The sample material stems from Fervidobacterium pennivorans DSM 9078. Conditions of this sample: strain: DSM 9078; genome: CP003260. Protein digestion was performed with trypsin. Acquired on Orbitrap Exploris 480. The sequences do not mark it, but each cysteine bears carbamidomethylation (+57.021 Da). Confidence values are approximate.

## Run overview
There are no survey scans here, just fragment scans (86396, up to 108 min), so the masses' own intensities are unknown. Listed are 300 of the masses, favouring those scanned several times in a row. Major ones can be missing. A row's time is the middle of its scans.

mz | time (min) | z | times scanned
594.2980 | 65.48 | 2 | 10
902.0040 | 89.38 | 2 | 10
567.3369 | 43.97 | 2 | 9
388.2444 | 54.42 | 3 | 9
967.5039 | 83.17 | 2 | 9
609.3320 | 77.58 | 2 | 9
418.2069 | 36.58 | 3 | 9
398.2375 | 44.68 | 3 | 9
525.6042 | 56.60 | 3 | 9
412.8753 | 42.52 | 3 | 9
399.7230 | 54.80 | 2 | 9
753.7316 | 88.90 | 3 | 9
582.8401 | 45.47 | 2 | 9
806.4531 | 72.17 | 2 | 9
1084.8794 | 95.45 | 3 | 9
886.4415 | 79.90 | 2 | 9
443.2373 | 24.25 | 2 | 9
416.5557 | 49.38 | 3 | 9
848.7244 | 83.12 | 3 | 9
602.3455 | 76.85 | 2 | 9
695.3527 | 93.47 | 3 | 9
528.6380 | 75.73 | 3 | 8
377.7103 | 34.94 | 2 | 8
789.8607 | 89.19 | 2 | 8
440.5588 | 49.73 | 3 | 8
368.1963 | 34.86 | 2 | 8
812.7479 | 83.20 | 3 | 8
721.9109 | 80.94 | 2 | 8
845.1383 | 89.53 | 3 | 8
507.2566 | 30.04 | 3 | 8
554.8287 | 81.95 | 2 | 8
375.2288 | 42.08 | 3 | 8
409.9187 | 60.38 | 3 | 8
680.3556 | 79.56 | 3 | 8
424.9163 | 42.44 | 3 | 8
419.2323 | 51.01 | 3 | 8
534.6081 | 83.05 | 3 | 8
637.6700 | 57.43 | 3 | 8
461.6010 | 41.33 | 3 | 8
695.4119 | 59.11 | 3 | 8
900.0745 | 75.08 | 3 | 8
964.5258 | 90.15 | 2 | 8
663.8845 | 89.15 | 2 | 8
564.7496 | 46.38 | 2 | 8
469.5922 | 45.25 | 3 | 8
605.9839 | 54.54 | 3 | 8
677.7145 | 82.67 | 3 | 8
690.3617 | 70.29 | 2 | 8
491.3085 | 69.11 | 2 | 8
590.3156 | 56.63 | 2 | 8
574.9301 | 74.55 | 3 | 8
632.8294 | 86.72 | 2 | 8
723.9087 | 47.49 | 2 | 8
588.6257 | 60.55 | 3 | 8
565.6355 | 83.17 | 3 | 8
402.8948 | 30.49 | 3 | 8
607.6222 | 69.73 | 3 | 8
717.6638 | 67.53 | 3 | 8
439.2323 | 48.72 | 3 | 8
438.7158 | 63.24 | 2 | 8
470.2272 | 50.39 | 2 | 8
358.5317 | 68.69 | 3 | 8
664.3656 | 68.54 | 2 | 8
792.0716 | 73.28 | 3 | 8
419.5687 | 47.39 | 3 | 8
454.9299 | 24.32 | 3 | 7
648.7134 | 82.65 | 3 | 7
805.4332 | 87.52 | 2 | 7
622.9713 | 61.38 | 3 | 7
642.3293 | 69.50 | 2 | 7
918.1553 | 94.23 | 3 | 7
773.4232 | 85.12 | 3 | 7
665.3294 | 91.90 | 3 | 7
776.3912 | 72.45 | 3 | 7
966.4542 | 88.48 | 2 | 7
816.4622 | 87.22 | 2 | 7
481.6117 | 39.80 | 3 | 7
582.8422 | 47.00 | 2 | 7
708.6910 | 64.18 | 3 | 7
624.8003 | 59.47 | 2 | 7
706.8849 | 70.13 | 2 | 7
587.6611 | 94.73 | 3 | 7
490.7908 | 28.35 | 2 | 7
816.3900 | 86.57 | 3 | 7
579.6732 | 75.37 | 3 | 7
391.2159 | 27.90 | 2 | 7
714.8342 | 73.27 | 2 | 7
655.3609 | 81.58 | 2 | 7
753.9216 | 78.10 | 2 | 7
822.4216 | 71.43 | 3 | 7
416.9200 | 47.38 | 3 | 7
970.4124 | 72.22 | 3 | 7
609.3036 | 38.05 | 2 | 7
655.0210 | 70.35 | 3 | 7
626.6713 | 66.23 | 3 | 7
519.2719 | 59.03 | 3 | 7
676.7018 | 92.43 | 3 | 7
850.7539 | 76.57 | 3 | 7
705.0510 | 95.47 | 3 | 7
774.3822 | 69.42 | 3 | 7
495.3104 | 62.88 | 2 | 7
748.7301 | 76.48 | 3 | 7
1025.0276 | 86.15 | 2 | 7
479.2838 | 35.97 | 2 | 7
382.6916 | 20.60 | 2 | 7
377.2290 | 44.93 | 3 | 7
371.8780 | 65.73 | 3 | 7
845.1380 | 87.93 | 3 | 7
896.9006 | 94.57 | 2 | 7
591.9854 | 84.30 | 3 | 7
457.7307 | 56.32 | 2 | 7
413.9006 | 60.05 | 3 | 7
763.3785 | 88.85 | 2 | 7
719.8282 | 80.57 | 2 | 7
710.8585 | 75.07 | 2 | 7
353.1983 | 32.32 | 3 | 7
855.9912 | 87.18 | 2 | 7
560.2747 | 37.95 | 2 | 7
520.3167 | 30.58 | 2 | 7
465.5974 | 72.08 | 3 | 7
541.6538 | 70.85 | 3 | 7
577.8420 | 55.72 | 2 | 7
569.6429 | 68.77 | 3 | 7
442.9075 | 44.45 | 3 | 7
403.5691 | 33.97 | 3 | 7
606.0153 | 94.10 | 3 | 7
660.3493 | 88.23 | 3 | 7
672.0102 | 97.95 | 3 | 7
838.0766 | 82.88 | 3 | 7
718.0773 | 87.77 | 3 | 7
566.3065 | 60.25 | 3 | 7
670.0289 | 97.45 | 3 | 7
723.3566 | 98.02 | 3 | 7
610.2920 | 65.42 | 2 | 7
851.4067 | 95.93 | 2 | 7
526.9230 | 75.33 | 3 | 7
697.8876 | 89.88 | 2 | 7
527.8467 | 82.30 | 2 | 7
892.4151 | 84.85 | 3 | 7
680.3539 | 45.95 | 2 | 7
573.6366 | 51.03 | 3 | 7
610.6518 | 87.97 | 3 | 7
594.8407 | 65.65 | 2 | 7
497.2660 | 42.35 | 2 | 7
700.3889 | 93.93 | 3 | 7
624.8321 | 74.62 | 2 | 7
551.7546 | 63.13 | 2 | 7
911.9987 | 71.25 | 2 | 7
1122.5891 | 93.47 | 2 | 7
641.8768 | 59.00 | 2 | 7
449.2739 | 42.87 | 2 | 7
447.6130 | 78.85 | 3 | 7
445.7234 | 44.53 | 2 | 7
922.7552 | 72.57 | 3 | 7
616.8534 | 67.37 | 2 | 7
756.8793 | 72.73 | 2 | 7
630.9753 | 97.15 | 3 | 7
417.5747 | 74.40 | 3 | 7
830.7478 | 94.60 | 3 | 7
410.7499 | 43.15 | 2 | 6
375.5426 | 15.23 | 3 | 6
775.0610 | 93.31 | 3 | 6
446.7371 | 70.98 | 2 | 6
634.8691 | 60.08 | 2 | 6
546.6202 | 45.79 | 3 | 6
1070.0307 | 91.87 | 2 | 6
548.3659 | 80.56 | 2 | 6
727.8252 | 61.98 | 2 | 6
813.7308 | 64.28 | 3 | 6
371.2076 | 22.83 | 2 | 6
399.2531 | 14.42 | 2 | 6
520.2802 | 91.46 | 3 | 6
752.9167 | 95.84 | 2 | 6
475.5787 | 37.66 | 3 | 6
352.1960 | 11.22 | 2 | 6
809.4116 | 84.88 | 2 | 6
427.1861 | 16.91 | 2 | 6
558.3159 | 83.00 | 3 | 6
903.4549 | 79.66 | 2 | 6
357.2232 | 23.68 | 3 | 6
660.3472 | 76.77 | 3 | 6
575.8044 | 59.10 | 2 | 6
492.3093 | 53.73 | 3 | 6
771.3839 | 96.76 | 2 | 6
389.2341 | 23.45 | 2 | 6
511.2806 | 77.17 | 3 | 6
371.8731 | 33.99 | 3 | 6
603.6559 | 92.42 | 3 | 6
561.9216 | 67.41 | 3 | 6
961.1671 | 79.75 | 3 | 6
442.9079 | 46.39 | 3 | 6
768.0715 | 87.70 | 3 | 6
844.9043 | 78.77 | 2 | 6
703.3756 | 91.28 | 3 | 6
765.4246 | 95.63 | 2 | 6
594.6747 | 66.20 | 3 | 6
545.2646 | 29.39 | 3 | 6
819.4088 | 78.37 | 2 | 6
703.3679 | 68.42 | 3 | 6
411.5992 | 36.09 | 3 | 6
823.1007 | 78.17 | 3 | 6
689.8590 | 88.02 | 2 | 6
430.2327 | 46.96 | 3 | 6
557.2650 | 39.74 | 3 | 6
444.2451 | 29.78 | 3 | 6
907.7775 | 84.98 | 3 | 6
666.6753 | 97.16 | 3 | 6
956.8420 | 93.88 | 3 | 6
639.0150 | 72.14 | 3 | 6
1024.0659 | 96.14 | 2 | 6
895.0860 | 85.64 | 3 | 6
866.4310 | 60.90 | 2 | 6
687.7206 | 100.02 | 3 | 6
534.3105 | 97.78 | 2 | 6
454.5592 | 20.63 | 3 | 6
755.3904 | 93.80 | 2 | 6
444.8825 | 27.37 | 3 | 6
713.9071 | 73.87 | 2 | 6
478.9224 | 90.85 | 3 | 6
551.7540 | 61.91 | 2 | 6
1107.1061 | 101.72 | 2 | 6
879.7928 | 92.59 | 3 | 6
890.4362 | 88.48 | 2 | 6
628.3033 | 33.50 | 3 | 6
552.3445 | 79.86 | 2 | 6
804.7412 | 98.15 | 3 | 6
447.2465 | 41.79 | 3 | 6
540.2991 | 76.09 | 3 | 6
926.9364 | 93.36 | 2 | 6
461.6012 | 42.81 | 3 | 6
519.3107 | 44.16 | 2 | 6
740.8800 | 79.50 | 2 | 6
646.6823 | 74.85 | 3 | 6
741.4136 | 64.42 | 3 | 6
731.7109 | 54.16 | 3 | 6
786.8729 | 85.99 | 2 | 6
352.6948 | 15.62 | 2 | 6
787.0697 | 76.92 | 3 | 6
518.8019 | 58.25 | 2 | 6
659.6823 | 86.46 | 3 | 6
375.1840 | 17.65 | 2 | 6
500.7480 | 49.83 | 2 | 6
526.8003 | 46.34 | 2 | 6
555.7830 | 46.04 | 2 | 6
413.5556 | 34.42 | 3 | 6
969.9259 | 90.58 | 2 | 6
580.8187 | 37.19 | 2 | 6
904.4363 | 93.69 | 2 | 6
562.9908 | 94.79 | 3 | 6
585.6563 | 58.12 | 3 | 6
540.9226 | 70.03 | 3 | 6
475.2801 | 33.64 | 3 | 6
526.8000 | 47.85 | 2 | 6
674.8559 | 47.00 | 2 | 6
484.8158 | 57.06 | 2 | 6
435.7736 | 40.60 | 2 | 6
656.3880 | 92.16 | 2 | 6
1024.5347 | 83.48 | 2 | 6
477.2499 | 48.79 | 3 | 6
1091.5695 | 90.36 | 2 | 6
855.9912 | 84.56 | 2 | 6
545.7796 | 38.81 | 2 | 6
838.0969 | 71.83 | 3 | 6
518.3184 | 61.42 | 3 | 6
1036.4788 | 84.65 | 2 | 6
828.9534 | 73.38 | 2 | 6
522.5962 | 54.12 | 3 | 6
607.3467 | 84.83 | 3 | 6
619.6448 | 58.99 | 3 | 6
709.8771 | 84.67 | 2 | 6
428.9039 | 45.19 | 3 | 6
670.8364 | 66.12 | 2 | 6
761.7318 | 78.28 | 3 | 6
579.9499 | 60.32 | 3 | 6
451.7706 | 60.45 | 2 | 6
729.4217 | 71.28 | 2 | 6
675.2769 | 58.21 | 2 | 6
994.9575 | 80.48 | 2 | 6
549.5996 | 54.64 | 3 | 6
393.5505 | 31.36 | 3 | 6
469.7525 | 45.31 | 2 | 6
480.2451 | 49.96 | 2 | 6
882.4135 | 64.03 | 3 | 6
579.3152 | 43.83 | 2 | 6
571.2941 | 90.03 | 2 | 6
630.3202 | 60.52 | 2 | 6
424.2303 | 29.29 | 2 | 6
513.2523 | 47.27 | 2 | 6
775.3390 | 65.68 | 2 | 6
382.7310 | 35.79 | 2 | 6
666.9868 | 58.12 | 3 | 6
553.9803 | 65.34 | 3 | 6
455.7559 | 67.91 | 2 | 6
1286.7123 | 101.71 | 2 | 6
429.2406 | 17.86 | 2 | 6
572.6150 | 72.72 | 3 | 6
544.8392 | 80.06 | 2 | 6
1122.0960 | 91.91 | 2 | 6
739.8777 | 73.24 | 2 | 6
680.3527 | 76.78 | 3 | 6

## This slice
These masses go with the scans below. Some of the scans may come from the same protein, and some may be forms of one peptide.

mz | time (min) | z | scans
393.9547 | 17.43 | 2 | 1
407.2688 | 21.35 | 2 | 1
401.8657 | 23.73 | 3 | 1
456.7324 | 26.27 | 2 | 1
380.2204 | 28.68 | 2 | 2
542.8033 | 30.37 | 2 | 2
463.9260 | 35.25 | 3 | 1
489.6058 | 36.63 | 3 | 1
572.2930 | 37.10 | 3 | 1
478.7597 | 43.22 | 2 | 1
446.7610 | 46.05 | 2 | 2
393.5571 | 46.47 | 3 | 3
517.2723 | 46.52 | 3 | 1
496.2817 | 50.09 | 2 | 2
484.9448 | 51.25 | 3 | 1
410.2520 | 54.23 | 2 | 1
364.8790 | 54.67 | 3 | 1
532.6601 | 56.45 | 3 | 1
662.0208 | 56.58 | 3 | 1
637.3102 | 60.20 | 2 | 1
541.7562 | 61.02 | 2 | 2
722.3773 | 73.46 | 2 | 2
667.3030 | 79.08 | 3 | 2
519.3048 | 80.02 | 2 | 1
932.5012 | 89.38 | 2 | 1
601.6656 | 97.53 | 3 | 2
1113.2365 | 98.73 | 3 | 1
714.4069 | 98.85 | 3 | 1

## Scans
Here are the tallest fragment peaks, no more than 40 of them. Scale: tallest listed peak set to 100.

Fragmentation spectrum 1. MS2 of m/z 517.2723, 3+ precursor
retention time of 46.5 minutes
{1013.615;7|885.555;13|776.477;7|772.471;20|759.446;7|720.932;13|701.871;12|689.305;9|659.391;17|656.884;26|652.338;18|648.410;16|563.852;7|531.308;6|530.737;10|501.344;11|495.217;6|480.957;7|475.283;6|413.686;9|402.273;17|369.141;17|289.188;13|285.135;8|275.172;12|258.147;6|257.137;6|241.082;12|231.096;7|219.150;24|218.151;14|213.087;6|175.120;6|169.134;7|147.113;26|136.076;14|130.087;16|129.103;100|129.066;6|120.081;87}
Fragment assignments:
* 147.113 = y(1)
* 218.151 = y(2)
* 275.172 = y(3)
* 652.338 = y(11)^2
* 701.871 = y(12)^2
* 129.103 = y(1)-H2O
* 130.087 = y(1)-NH3
* 258.147 = y(3)-NH3
* 219.150 = a(2)
* 120.081 = immonium F
Likeliest peptide: FVERFPEEQIGAK (strong)
Source protein: Cyclic nucleotide-binding protein (Ferpe_1629, H9UDU5)
Probably co-isolated: EEQFVLAAK/2 at m/z 517.78, with y(3) 289.188, y(4) 402.273, y(5) 501.344, y(6) 648.410

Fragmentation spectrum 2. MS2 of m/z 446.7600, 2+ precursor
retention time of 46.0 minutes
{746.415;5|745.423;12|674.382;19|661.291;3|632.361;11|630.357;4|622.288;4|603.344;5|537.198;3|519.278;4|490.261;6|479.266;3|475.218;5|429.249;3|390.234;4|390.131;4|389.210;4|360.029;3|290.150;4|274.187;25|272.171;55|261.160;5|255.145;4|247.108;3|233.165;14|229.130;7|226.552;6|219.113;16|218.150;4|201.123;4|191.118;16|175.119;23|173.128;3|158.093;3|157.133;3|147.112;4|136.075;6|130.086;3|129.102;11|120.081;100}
Fragment assignments:
* 147.112 = y(1)
* 218.150 = y(2)
* 390.234 = y(4)
* 519.278 = y(5)
* 632.361 = y(6)
* 261.160 = b(2)
* 746.415 = b(7)
* 129.102 = y(1)-H2O
* 130.086 = y(1)-NH3
* 201.123 = y(2)-NH3
* 233.165 = a(2)
* 120.081 = immonium F
Likeliest peptide: FLIETAAK (very strong)
Source protein: Cyclic nucleotide-binding protein (Ferpe_1629, H9UDU5)

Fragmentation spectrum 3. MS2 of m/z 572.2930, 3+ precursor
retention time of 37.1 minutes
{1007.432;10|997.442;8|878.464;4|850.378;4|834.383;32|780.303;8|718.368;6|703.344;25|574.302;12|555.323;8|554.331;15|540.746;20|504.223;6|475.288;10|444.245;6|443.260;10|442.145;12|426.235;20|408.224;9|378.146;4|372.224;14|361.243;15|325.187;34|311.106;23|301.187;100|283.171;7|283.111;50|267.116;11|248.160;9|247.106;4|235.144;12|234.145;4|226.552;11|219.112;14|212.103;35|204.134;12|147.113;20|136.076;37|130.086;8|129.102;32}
Fragment assignments:
* 147.113 = y(1)
* 234.145 = y(2)
* 718.368 = y(6)
* 129.102 = y(1)-H2O
* 130.086 = y(1)-NH3
* 443.260 = y(4)-H2O
* 444.245 = y(4)-NH3
* 235.144 = a(2)
* 136.076 = immonium Y
Likeliest peptide: YVDKYSQIQENISK (weak)
Source protein: CRISPR-associated endonuclease Cas1 (cas1, H9UDM9), if the peptide is right
Probably co-isolated: M(+15.99)YMEMAAPGK/2 at m/z 572.74, with y(2) 204.134, y(3) 301.187, b(2) 311.106, y(4) 372.224, b(3) 442.145, y(6) 574.302, y(7) 703.344, y(8) 834.383, y(9) 997.442

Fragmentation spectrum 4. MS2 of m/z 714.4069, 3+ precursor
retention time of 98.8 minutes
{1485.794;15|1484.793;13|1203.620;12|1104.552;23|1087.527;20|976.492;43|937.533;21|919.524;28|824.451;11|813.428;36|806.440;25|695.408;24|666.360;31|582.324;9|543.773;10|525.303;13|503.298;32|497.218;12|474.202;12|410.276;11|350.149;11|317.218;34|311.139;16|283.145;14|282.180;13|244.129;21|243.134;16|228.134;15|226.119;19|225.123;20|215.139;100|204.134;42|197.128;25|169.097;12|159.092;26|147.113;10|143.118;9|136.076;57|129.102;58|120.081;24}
Fragment assignments: no assignments
Likeliest peptide: unknown
Several fragments fit a peptide of similar m/z: ELGLDKPAIVQYFYWLGK/3 at m/z 714.05, with y(1) 147.113, y(2) 204.134, b(2) 243.134, y(3) 317.218, y(4) 503.298, y(5) 666.360, y(6) 813.428, b(8) 824.451, b(9) 937.533, y(7) 976.492, y(8) 1104.552, y(9) 1203.620, y(12) 1484.793

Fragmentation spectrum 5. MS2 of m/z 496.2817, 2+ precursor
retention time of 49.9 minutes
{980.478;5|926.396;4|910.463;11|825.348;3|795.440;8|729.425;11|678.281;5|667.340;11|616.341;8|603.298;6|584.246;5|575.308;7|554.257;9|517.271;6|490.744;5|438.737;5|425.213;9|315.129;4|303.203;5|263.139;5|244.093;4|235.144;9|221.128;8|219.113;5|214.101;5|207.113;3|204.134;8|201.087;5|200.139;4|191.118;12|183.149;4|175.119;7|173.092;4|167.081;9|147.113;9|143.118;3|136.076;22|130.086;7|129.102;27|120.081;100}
Fragment assignments:
* 175.119 = y(1)
* 517.271 = y(4)
* 616.341 = y(5)
* 729.425 = y(6)
* 263.139 = b(2)
* 235.144 = a(2)
* 136.076 = immonium Y
Likeliest peptide: VYIVLNDR (very strong)
Source protein: Cyclic nucleotide-binding protein (Ferpe_1629, H9UDU5)

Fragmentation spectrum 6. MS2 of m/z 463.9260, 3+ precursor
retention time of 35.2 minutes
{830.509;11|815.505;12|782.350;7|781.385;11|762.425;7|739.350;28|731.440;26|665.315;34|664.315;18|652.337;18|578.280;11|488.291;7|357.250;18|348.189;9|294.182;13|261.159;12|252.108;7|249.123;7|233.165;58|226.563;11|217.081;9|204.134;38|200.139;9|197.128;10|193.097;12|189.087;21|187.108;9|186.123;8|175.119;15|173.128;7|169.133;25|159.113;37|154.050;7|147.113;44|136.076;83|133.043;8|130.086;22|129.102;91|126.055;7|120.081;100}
Fragment assignments:
* 147.113 = y(1)
* 357.250 = y(3)
* 815.505 = y(7)
* 217.081 = b(2)
* 129.102 = y(1)-H2O
* 130.086 = y(1)-NH3
* 189.087 = a(2)
* 136.076 = immonium Y
Likeliest peptide: SETEKPVYVPLK (moderate)
Source protein: CRISPR-associated endonuclease Cas1 (cas1, H9UDM9), if the peptide is right

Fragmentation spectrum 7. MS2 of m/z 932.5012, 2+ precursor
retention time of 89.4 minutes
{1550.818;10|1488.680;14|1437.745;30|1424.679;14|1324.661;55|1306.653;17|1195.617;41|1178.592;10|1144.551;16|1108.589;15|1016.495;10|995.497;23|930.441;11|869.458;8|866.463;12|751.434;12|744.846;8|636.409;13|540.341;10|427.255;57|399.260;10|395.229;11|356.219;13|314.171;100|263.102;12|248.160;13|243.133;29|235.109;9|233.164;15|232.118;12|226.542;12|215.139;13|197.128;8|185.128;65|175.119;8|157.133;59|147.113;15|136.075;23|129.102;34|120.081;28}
Fragment assignments:
* 147.113 = y(1)
* 248.160 = y(2)
* 395.229 = y(3)
* 636.409 = y(5)
* 751.434 = y(6)
* 866.463 = y(7)
* 995.497 = y(8)
* 1108.589 = y(9)
* 1195.617 = y(10)
* 1324.661 = y(11)
* 1437.745 = y(12)
* 1550.818 = y(13)
* 185.128 = b(2)
* 314.171 = b(3)
* 427.255 = b(4)
* 540.341 = b(5)
* 129.102 = y(1)-H2O
* 1178.592 = y(10)-NH3
* 1306.653 = y(11)-H2O
* 157.133 = a(2)
* 399.260 = a(4)
* 215.139 = IE-CO internal
* 243.133 = IE internal
* 356.219 = IEL internal
* 120.081 = immonium F
Likeliest peptide: AIELIESLEDDKLFTK (very strong)
Source protein: Cyclic nucleotide-binding protein (Ferpe_1629, H9UDU5)

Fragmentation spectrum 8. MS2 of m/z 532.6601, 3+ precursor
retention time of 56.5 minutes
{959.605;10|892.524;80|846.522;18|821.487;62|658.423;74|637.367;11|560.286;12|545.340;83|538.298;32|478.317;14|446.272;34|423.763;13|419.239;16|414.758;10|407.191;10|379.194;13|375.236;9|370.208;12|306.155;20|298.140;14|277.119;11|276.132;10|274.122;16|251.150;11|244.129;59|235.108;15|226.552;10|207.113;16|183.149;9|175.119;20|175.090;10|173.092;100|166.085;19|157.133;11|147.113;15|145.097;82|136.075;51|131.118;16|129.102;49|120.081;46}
Fragment assignments: no assignments
Likeliest peptide: unknown
Several fragments fit a peptide of similar m/z: TAAYIVAISR/2 at m/z 532.81, with b(2) 173.092, y(1) 175.119, b(3) 244.129, y(3) 375.236, b(4) 407.191, y(4) 446.272, y(5) 545.340, y(6) 658.423, y(7) 821.487, y(8) 892.524

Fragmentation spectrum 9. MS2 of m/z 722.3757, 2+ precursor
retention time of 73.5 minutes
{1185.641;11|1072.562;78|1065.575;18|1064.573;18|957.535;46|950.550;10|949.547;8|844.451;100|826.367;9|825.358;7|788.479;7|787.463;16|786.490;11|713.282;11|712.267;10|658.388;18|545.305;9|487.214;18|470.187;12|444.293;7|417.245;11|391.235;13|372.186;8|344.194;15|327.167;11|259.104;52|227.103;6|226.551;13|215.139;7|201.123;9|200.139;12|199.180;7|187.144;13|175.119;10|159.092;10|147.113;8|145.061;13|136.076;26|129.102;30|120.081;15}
Fragment assignments: no assignments
Likeliest peptide: no confident match

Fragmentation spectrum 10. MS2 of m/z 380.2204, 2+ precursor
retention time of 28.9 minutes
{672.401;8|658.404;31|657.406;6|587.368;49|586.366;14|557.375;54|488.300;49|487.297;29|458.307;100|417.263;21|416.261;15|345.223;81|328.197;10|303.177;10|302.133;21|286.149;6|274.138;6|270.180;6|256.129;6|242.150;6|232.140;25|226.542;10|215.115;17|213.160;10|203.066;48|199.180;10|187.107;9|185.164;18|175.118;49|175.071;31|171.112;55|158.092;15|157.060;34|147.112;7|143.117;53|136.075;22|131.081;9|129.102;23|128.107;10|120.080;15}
Fragment assignments:
* 175.118 = y(1)
* 232.140 = y(2)
* 345.223 = y(3)
* 458.307 = y(4)
* 557.375 = y(5)
* 672.401 = y(6)
* 203.066 = b(2)
* 302.133 = b(3)
* 158.092 = y(1)-NH3
* 215.115 = y(2)-NH3
* 328.197 = y(3)-NH3
* 175.071 = a(2)
* 274.138 = a(3)
* 185.164 = VI-CO internal
* 213.160 = VI internal
Likeliest peptide: SDVIIGR (very strong)
Source protein: Arabinose efflux permease family protein (Ferpe_0470, H9UAR6)
Probably co-isolated: VAVALAGR/2 at m/z 378.74, with b(2) 171.112, b(3) 270.180, y(3) 303.177, y(4) 416.261, y(5) 487.297, y(6) 586.366, y(7) 657.406

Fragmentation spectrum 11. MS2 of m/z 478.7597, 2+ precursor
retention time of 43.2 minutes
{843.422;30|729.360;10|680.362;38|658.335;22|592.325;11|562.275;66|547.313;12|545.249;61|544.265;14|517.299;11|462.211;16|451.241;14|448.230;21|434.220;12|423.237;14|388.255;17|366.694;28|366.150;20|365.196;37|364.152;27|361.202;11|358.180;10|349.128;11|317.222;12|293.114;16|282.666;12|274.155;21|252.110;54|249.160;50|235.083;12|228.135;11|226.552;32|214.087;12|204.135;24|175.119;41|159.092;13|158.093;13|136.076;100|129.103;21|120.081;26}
Fragment assignments:
* 204.135 = y(2)
* 317.222 = y(3)
* 388.255 = y(4)
* 517.299 = y(5)
* 680.362 = y(6)
* 843.422 = y(7)
* 129.103 = y(1)-H2O
* 249.160 = a(2)
* 364.152 = YEA internal
* 136.076 = immonium Y
Likeliest peptide: IYYEALGK (very strong)
Source protein: CRISPR-associated endonuclease Cas1 (cas1, H9UDM9)

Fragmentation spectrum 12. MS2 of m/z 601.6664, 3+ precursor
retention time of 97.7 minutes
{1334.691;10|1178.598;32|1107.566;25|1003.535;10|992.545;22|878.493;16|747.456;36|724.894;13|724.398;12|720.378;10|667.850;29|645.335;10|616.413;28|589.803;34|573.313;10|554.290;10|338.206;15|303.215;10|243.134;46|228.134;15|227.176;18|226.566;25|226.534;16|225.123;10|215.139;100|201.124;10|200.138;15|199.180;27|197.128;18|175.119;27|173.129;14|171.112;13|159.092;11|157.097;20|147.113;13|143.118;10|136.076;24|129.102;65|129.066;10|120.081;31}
Fragment assignments:
* 175.119 = y(1)
* 303.215 = y(2)
* 616.413 = y(5)
* 747.456 = y(6)
* 878.493 = y(7)
* 992.545 = y(8)
* 1107.566 = y(9)
* 554.290 = y(9)^2
* 1178.598 = y(10)
* 589.803 = y(10)^2
* 1334.691 = y(12)
* 667.850 = y(12)^2
* 724.398 = y(13)^2
* 243.134 = b(2)
* 200.138 = y(3)-NH3^2
* 225.123 = b(2)-H2O
* 338.206 = b(3)-H2O
* 215.139 = a(2)
* 129.102 = GV-CO internal
* 143.118 = LG-CO internal
* 157.097 = GV internal
* 171.112 = LG internal
* 173.129 = SL-CO internal
* 199.180 = IL-CO internal
* 201.124 = SL internal
* 227.176 = IL internal
* 228.134 = GVA internal
* 724.894 = y(13)^2+i
Likeliest peptide: EILLGVADNMMSLIKR (very strong)
Source protein: CRISPR-associated endonuclease Cas1 (cas1, H9UDM9)

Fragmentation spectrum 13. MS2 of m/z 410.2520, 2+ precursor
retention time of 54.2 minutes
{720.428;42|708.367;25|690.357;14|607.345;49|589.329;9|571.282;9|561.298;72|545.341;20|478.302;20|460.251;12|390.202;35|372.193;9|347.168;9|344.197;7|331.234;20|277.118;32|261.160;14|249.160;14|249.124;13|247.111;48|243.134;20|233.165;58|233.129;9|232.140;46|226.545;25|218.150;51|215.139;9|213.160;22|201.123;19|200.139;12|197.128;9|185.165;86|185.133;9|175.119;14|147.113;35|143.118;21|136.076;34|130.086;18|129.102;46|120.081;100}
Fragment assignments:
* 147.113 = y(1)
* 218.150 = y(2)
* 331.234 = y(3)
* 478.302 = y(4)
* 607.345 = y(5)
* 720.428 = y(6)
* 213.160 = b(2)
* 129.102 = y(1)-H2O
* 130.086 = y(1)-NH3
* 200.139 = y(2)-H2O
* 201.123 = y(2)-NH3
* 589.329 = y(5)-H2O
* 185.165 = a(2)
* 215.139 = LE-CO internal
* 243.134 = LE internal
* 249.124 = EF-CO internal
* 277.118 = EF internal
* 372.193 = LEF-H2O internal
* 390.202 = LEF internal
* 120.081 = immonium F
Likeliest peptide: VLEFIAK (very strong)
Source protein: Pyruvate formate lyase activating protein-like uncharacterized Fe-S protein (Ferpe_0158, H9U9W8)
Probably co-isolated: LFTLDGR/2 at m/z 411.23, with y(1) 175.119, y(2) 232.140, b(2) 261.160, y(3) 347.168, y(4) 460.251, y(5) 561.298, y(6) 708.367

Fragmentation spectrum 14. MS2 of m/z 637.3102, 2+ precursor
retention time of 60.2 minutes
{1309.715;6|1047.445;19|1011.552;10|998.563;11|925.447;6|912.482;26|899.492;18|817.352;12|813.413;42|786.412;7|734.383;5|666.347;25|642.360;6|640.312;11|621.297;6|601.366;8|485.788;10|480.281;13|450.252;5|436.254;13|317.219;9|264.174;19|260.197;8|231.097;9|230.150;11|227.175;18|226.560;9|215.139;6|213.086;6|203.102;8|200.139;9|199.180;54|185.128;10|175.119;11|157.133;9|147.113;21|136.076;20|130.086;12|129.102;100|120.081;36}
Fragment assignments:
* 147.113 = y(1)
* 317.219 = y(3)
* 1047.445 = y(8)
* 227.175 = b(2)
* 129.102 = y(1)-H2O
* 130.086 = y(1)-NH3
* 199.180 = a(2)
* 136.076 = immonium Y
Likeliest peptide: LLDYCYEAVK (weak)
Source protein: Cyclic nucleotide-binding protein (Ferpe_1629, H9UDU5), if the peptide is right

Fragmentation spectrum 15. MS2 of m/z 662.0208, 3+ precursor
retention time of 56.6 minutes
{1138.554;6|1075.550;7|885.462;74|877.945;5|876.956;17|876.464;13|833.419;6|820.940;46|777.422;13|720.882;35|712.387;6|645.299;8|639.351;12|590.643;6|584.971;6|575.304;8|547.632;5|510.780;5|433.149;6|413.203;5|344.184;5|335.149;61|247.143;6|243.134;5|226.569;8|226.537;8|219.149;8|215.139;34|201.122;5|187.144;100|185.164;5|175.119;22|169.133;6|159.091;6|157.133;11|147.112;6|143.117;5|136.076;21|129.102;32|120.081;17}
Fragment assignments:
* 175.119 = y(1)
* 510.780 = y(8)^2
* 575.304 = y(9)^2
* 639.351 = y(10)^2
* 720.882 = y(11)^2
* 777.422 = y(12)^2
* 820.940 = y(13)^2
* 547.632 = y(13)^3
* 885.462 = y(14)^2
* 590.643 = y(14)^3
* 215.139 = b(2)
* 344.184 = b(3)
* 876.464 = y(14)-H2O^2
* 876.956 = y(14)-NH3^2
* 413.203 = b(4)-H2O
* 187.144 = a(2)
* 201.122 = SI internal
* 243.134 = LE internal
* 136.076 = immonium Y
Likeliest peptide: TLESIYKEEGNIIYRR (very strong)
Source protein: Cyclic nucleotide-binding protein (Ferpe_1629, H9UDU5)

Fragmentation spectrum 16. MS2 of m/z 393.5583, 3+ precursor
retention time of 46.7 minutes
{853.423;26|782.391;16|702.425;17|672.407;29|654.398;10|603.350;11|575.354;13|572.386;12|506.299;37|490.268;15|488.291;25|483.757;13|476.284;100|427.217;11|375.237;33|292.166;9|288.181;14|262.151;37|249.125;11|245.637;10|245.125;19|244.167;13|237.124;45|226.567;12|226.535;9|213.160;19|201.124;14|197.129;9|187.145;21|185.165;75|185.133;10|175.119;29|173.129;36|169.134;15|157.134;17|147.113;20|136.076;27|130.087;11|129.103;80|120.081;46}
Fragment assignments:
* 147.113 = y(1)
* 782.391 = y(6)
* 853.423 = y(7)
* 427.217 = y(7)^2
* 483.757 = y(8)^2
* 213.160 = b(2)
* 129.103 = y(1)-H2O
* 130.087 = y(1)-NH3
* 185.165 = a(2)
* 120.081 = immonium F
Likeliest peptide: LVLADKNFMK (strong)
Source protein: Arabinose efflux permease family protein (Ferpe_0470, H9UAR6)
Probably co-isolated: TYKLPVTISR/3 at m/z 393.24, with y(1) 175.119, y(2) 262.151, y(3) 375.237, y(4) 476.284, b(4) 506.299, y(5) 575.354, b(5) 603.350, y(6) 672.407, b(6) 702.425

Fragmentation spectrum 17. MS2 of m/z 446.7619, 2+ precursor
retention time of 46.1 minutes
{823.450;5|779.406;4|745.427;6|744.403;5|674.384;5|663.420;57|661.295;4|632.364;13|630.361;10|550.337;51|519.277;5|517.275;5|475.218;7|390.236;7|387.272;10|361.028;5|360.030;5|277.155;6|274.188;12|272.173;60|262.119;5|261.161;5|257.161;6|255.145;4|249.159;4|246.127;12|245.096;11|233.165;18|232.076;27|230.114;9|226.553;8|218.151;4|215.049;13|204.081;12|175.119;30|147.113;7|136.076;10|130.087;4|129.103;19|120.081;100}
The same precursor as scan 2 and at about the same time. Shared peaks include scan 2's b(2), y(1), y(2), y(4), y(5) and y(6).
Fragment assignments:
* 147.113 = y(1)
* 218.151 = y(2)
* 390.236 = y(4)
* 519.277 = y(5)
* 632.364 = y(6)
* 261.161 = b(2)
* 129.103 = y(1)-H2O
* 130.087 = y(1)-NH3
* 233.165 = a(2)
* 120.081 = immonium F
Likeliest peptide: FLIETAAK (very strong)
Source protein: Cyclic nucleotide-binding protein (Ferpe_1629, H9UDU5)
Probably co-isolated: ACIYLVR/2 at m/z 447.75, with y(1) 175.119, b(2) 232.076, y(2) 274.188, y(3) 387.272, y(4) 550.337, y(5) 663.420, y(6) 823.450

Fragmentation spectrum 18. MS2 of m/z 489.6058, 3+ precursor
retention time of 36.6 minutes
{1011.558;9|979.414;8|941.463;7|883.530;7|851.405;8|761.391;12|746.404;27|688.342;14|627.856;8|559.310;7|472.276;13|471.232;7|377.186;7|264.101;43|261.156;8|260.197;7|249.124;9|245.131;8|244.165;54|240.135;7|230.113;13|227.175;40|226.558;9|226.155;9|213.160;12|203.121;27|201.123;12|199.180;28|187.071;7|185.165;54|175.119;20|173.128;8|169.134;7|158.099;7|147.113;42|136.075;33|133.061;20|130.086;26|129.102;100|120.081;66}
Fragment assignments:
* 147.113 = y(1)
* 260.197 = y(2)
* 559.310 = b(5)
* 688.342 = b(6)
* 851.405 = b(7)
* 129.102 = y(1)-H2O
* 130.086 = y(1)-NH3
* 136.075 = immonium Y
Likeliest peptide: RITMGEYKEVLK (strong)
Source protein: Pyruvate formate lyase activating protein-like uncharacterized Fe-S protein (Ferpe_0158, H9U9W8)

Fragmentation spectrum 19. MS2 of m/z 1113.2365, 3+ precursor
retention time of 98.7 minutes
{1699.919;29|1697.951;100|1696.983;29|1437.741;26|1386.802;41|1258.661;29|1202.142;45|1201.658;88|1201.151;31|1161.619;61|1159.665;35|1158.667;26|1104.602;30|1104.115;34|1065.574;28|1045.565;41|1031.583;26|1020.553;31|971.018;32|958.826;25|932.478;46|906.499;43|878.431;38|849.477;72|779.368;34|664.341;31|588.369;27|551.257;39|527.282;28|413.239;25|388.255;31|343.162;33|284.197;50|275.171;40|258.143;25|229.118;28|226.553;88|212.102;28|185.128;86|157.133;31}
Fragment assignments: no assignments
Likeliest peptide: unknown

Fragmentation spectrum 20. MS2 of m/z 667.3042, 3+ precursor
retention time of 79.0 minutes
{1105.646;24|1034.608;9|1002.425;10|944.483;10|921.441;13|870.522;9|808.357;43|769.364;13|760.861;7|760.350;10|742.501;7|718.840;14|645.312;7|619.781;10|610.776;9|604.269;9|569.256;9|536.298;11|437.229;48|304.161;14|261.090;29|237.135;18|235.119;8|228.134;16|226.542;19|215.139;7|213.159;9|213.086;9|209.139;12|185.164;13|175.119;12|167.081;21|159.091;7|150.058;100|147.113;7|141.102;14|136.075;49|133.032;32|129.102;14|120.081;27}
Fragment assignments: no assignments
Likeliest peptide: none found

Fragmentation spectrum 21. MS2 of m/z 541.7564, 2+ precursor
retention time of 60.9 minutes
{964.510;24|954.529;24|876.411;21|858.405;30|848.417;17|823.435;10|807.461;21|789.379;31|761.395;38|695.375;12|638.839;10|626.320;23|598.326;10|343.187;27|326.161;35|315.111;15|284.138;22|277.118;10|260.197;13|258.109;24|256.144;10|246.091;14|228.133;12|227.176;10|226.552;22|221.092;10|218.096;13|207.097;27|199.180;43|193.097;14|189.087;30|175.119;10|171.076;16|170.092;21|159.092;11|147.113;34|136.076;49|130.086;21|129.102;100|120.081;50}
Fragment assignments: no assignments
Likeliest peptide: none found

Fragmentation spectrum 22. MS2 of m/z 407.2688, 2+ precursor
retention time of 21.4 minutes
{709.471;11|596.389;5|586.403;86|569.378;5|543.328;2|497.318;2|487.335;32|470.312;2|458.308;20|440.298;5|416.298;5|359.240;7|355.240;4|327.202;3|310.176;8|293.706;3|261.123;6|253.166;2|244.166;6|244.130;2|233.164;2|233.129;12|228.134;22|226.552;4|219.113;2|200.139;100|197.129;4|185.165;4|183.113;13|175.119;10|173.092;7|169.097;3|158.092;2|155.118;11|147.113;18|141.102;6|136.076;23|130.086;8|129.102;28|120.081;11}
Fragment assignments:
* 147.113 = y(1)
* 416.298 = y(3)
* 487.335 = y(4)
* 586.403 = y(5)
* 293.706 = y(5)^2
* 228.134 = b(2)
* 327.202 = b(3)
* 129.102 = y(1)-H2O
* 130.086 = y(1)-NH3
* 470.312 = y(4)-NH3
* 569.378 = y(5)-NH3
* 310.176 = b(3)-NH3
* 200.139 = a(2)
* 440.298 = VALR internal
Likeliest peptide: NIVALRK (strong)
Source protein: Cyclic nucleotide-binding protein (Ferpe_1629, H9UDU5)

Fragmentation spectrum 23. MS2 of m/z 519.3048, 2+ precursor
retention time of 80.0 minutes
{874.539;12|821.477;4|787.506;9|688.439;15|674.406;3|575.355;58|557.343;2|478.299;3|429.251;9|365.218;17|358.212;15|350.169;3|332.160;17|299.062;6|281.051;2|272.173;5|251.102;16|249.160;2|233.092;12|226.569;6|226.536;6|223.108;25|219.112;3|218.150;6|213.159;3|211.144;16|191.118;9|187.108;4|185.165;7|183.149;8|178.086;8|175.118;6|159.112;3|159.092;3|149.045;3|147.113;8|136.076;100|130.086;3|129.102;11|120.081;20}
Fragment assignments:
* 147.113 = y(1)
* 218.150 = y(2)
* 365.218 = y(3)
* 478.299 = y(4)
* 575.355 = y(5)
* 688.439 = y(6)
* 787.506 = y(7)
* 874.539 = y(8)
* 251.102 = b(2)
* 350.169 = b(3)
* 129.102 = y(1)-H2O
* 130.086 = y(1)-NH3
* 233.092 = b(2)-H2O
* 332.160 = b(3)-H2O
* 223.108 = a(2)
* 159.112 = SV-CO internal
* 183.149 = IP-CO internal
* 185.165 = VI-CO internal
* 187.108 = SV internal
* 191.118 = FA-CO internal
* 211.144 = IP internal
* 213.159 = VI internal
* 219.112 = FA internal
* 358.212 = PLF internal
* 429.251 = PLFA internal
* 120.081 = immonium F
* 136.076 = immonium Y
Likeliest peptide: YSVIPLFAK (very strong)
Source protein: Arabinose efflux permease family protein (Ferpe_0470, H9UAR6)

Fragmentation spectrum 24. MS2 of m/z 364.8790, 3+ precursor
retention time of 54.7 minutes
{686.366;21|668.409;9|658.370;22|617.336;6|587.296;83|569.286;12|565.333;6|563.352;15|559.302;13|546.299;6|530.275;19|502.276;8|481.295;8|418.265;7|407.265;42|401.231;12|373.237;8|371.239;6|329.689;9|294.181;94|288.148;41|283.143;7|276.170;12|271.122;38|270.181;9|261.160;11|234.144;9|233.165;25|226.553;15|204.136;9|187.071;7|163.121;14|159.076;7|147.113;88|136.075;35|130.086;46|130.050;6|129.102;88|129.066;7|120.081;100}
Fragment assignments:
* 147.113 = y(1)
* 294.181 = y(2)
* 407.265 = y(3)
* 204.136 = y(3)^2
* 563.352 = y(5)
* 481.295 = y(8)^2
* 288.148 = b(2)
* 401.231 = b(3)
* 530.275 = b(4)
* 587.296 = b(5)
* 686.366 = b(6)
* 129.102 = y(1)-H2O
* 130.086 = y(1)-NH3
* 276.170 = y(2)-H2O
* 271.122 = b(2)-NH3
* 569.286 = b(5)-H2O
* 373.237 = a(3)
* 502.276 = a(4)
* 559.302 = a(5)
* 658.370 = a(6)
* 159.076 = EG-CO internal
* 187.071 = EG internal
* 233.165 = IF-CO internal
* 261.160 = IF internal
* 270.181 = GVI internal
* 120.081 = immonium F
Likeliest peptide: MRIEGVIFK (very strong)
Source protein: Cyclic nucleotide-binding protein (Ferpe_1629, H9UDU5)

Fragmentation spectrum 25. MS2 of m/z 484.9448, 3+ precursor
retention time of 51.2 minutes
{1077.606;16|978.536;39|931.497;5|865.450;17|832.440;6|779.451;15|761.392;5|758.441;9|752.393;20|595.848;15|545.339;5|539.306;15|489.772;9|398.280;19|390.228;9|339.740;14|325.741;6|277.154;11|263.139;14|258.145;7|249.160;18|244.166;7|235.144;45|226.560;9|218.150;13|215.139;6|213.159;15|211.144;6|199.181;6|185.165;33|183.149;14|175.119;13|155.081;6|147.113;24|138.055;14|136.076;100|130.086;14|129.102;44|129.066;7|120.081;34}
Relative to scan 5, this peptide measures about 461.26 Da heavier. The peaks in common include that scan's b(2). Shifted by that mass: scan 5's y(4) to 978.536 (y(8) here), y(5) to 1077.606 (y(9) here).
Fragment assignments:
* 147.113 = y(1)
* 218.150 = y(2)
* 865.450 = y(7)
* 978.536 = y(8)
* 489.772 = y(8)^2
* 1077.606 = y(9)
* 539.306 = y(9)^2
* 595.848 = y(10)^2
* 263.139 = b(2)
* 129.102 = y(1)-H2O
* 130.086 = y(1)-NH3
* 235.144 = a(2)
* 185.165 = IV-CO internal
* 213.159 = IV internal
* 249.160 = YI-CO internal
* 277.154 = YI internal
* 136.076 = immonium Y
Likeliest peptide: VYIVLNDRYVAK (very strong)
Source protein: Cyclic nucleotide-binding protein (Ferpe_1629, H9UDU5)

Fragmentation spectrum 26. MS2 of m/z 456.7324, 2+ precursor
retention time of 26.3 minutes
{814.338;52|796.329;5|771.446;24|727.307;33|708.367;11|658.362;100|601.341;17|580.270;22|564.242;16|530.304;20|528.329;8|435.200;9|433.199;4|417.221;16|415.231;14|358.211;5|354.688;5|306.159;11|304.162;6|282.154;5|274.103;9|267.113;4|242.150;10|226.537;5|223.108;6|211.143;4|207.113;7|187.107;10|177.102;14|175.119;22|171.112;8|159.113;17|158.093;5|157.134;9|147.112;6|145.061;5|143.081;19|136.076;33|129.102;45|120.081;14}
Fragment assignments:
* 175.119 = y(1)
* 304.162 = y(2)
* 580.270 = y(4)
* 708.367 = y(5)
* 354.688 = y(5)^2
* 158.093 = y(1)-NH3
* 177.102 = a(2)
* 120.081 = immonium F
Likeliest peptide: GFKFEER (strong)
Source protein: CRISPR-associated endonuclease Cas1 (cas1, H9UDM9)
Probably co-isolated: VSYEEMR/2 at m/z 457.21, with b(2) 187.107, y(2) 306.159, y(3) 435.200, y(4) 564.242, y(5) 727.307, y(6) 814.338

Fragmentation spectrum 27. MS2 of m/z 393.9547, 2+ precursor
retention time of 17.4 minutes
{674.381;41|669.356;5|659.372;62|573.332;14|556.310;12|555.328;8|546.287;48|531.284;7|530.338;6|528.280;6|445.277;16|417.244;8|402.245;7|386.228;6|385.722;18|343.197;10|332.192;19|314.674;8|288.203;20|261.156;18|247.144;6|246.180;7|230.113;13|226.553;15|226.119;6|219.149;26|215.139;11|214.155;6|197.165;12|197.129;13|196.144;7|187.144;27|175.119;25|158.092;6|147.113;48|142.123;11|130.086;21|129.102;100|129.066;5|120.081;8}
Fragment assignments: no assignments
Likeliest peptide: no confident match

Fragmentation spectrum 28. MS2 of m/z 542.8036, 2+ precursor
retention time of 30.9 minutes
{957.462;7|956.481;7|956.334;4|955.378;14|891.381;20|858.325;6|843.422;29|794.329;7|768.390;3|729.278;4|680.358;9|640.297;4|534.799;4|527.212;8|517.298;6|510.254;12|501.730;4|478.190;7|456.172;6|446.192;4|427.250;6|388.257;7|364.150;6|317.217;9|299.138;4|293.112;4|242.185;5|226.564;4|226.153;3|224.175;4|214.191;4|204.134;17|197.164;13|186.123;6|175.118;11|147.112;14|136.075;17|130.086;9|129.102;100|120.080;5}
Against scan 11, the neutral mass is about 128.09 Da heavier. Recurring here: scan 11's y(2), y(3), y(4), y(5), y(6) and y(7).
Fragment assignments:
* 147.112 = y(1)
* 204.134 = y(2)
* 317.217 = y(3)
* 388.257 = y(4)
* 517.298 = y(5)
* 680.358 = y(6)
* 843.422 = y(7)
* 242.185 = b(2)
* 768.390 = b(6)
* 129.102 = y(1)-H2O
* 130.086 = y(1)-NH3
* 186.123 = y(2)-H2O
* 224.175 = b(2)-H2O
* 214.191 = a(2)
* 364.150 = YEA internal
* 456.172 = YYE internal
* 527.212 = YYEA internal
* 136.075 = immonium Y
Likeliest peptide: KIYYEALGK (very strong)
Source protein: CRISPR-associated endonuclease Cas1 (cas1, H9UDM9)

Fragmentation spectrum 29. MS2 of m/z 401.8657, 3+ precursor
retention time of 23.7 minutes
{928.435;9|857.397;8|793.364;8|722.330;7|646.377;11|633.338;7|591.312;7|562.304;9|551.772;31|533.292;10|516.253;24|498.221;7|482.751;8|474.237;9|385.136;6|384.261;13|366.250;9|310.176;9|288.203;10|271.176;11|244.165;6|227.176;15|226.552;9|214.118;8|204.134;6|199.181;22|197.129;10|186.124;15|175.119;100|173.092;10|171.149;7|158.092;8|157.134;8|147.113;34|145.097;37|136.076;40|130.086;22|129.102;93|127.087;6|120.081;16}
Fragment assignments:
* 147.113 = y(1)
* 310.176 = y(2)
* 516.253 = y(7)^2
* 551.772 = y(8)^2
* 173.092 = b(2)
* 129.102 = y(1)-H2O
* 130.086 = y(1)-NH3
* 145.097 = a(2)
* 136.076 = immonium Y
Likeliest peptide: TAIRYECYK (strong)
Source protein: CRISPR-associated endonuclease Cas1 (cas1, H9UDM9)

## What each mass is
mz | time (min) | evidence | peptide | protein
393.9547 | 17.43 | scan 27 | unknown | -
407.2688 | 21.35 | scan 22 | NIVALRK | Cyclic nucleotide-binding protein (H9UDU5)
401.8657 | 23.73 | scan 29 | TAIRYECYK | cas1
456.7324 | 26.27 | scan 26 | GFKFEER | cas1
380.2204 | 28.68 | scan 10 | SDVIIGR | Arabinose efflux permease family protein (H9UAR6)
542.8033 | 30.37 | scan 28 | KIYYEALGK | cas1
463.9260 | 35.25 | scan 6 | SETEKPVYVPLK (uncertain) | cas1, if the peptide is right
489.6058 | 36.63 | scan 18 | RITMGEYKEVLK | Pyruvate formate lyase activating protein-like uncharacterized Fe-S protein (H9U9W8)
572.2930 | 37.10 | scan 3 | YVDKYSQIQENISK (uncertain) | cas1, if the peptide is right
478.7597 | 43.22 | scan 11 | IYYEALGK | cas1
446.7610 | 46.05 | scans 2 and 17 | FLIETAAK | Cyclic nucleotide-binding protein (H9UDU5)
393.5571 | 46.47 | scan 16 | LVLADKNFMK | Arabinose efflux permease family protein (H9UAR6)
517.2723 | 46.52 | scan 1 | FVERFPEEQIGAK | Cyclic nucleotide-binding protein (H9UDU5)
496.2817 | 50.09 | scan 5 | VYIVLNDR | Cyclic nucleotide-binding protein (H9UDU5)
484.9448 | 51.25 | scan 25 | VYIVLNDRYVAK | Cyclic nucleotide-binding protein (H9UDU5)
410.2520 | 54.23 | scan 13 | VLEFIAK | Pyruvate formate lyase activating protein-like uncharacterized Fe-S protein (H9U9W8)
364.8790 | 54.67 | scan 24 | MRIEGVIFK | Cyclic nucleotide-binding protein (H9UDU5)
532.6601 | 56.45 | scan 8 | unknown | -
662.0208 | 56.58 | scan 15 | TLESIYKEEGNIIYRR | Cyclic nucleotide-binding protein (H9UDU5)
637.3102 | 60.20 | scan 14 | LLDYCYEAVK (uncertain) | Cyclic nucleotide-binding protein (H9UDU5), if the peptide is right
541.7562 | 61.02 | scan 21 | unknown | -
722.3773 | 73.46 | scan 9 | unknown | -
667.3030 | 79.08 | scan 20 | unknown | -
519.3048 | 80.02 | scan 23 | YSVIPLFAK | Arabinose efflux permease family protein (H9UAR6)
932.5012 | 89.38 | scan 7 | AIELIESLEDDKLFTK | Cyclic nucleotide-binding protein (H9UDU5)
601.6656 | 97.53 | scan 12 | EILLGVADNMMSLIKR | cas1
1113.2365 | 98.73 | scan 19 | unknown | -
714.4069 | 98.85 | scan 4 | unknown | -

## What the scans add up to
- Scans 1, 2, 5, 7, 15, 17, 22, 24 and 25: 8 peptides of Cyclic nucleotide-binding protein (Ferpe_1629, H9UDU5). These scans cover residues 1-9, 80-86, 135-150, 157-189 and 212-227 of its 243 residues. Scan 14 may belong here too.
- Scans 10, 16 and 23: 3 peptides of Arabinose efflux permease family protein (Ferpe_0470, H9UAR6). These scans cover residues 213-222, 399-407 and 441-447 of its 454 residues.
- Scans 11, 12, 26, 28 and 29: 5 peptides of CRISPR-associated endonuclease Cas1 (cas1, H9UDM9). These scans cover residues 108-123, 163-171, 177-183 and 305-313 of its 329 residues. Scans 3 and 6 may belong here too.
- Scans 13 and 18: 2 peptides of Pyruvate formate lyase activating protein-like uncharacterized Fe-S protein (Ferpe_0158, H9U9W8). These scans cover residues 241-247 and 276-287 of its 300 residues.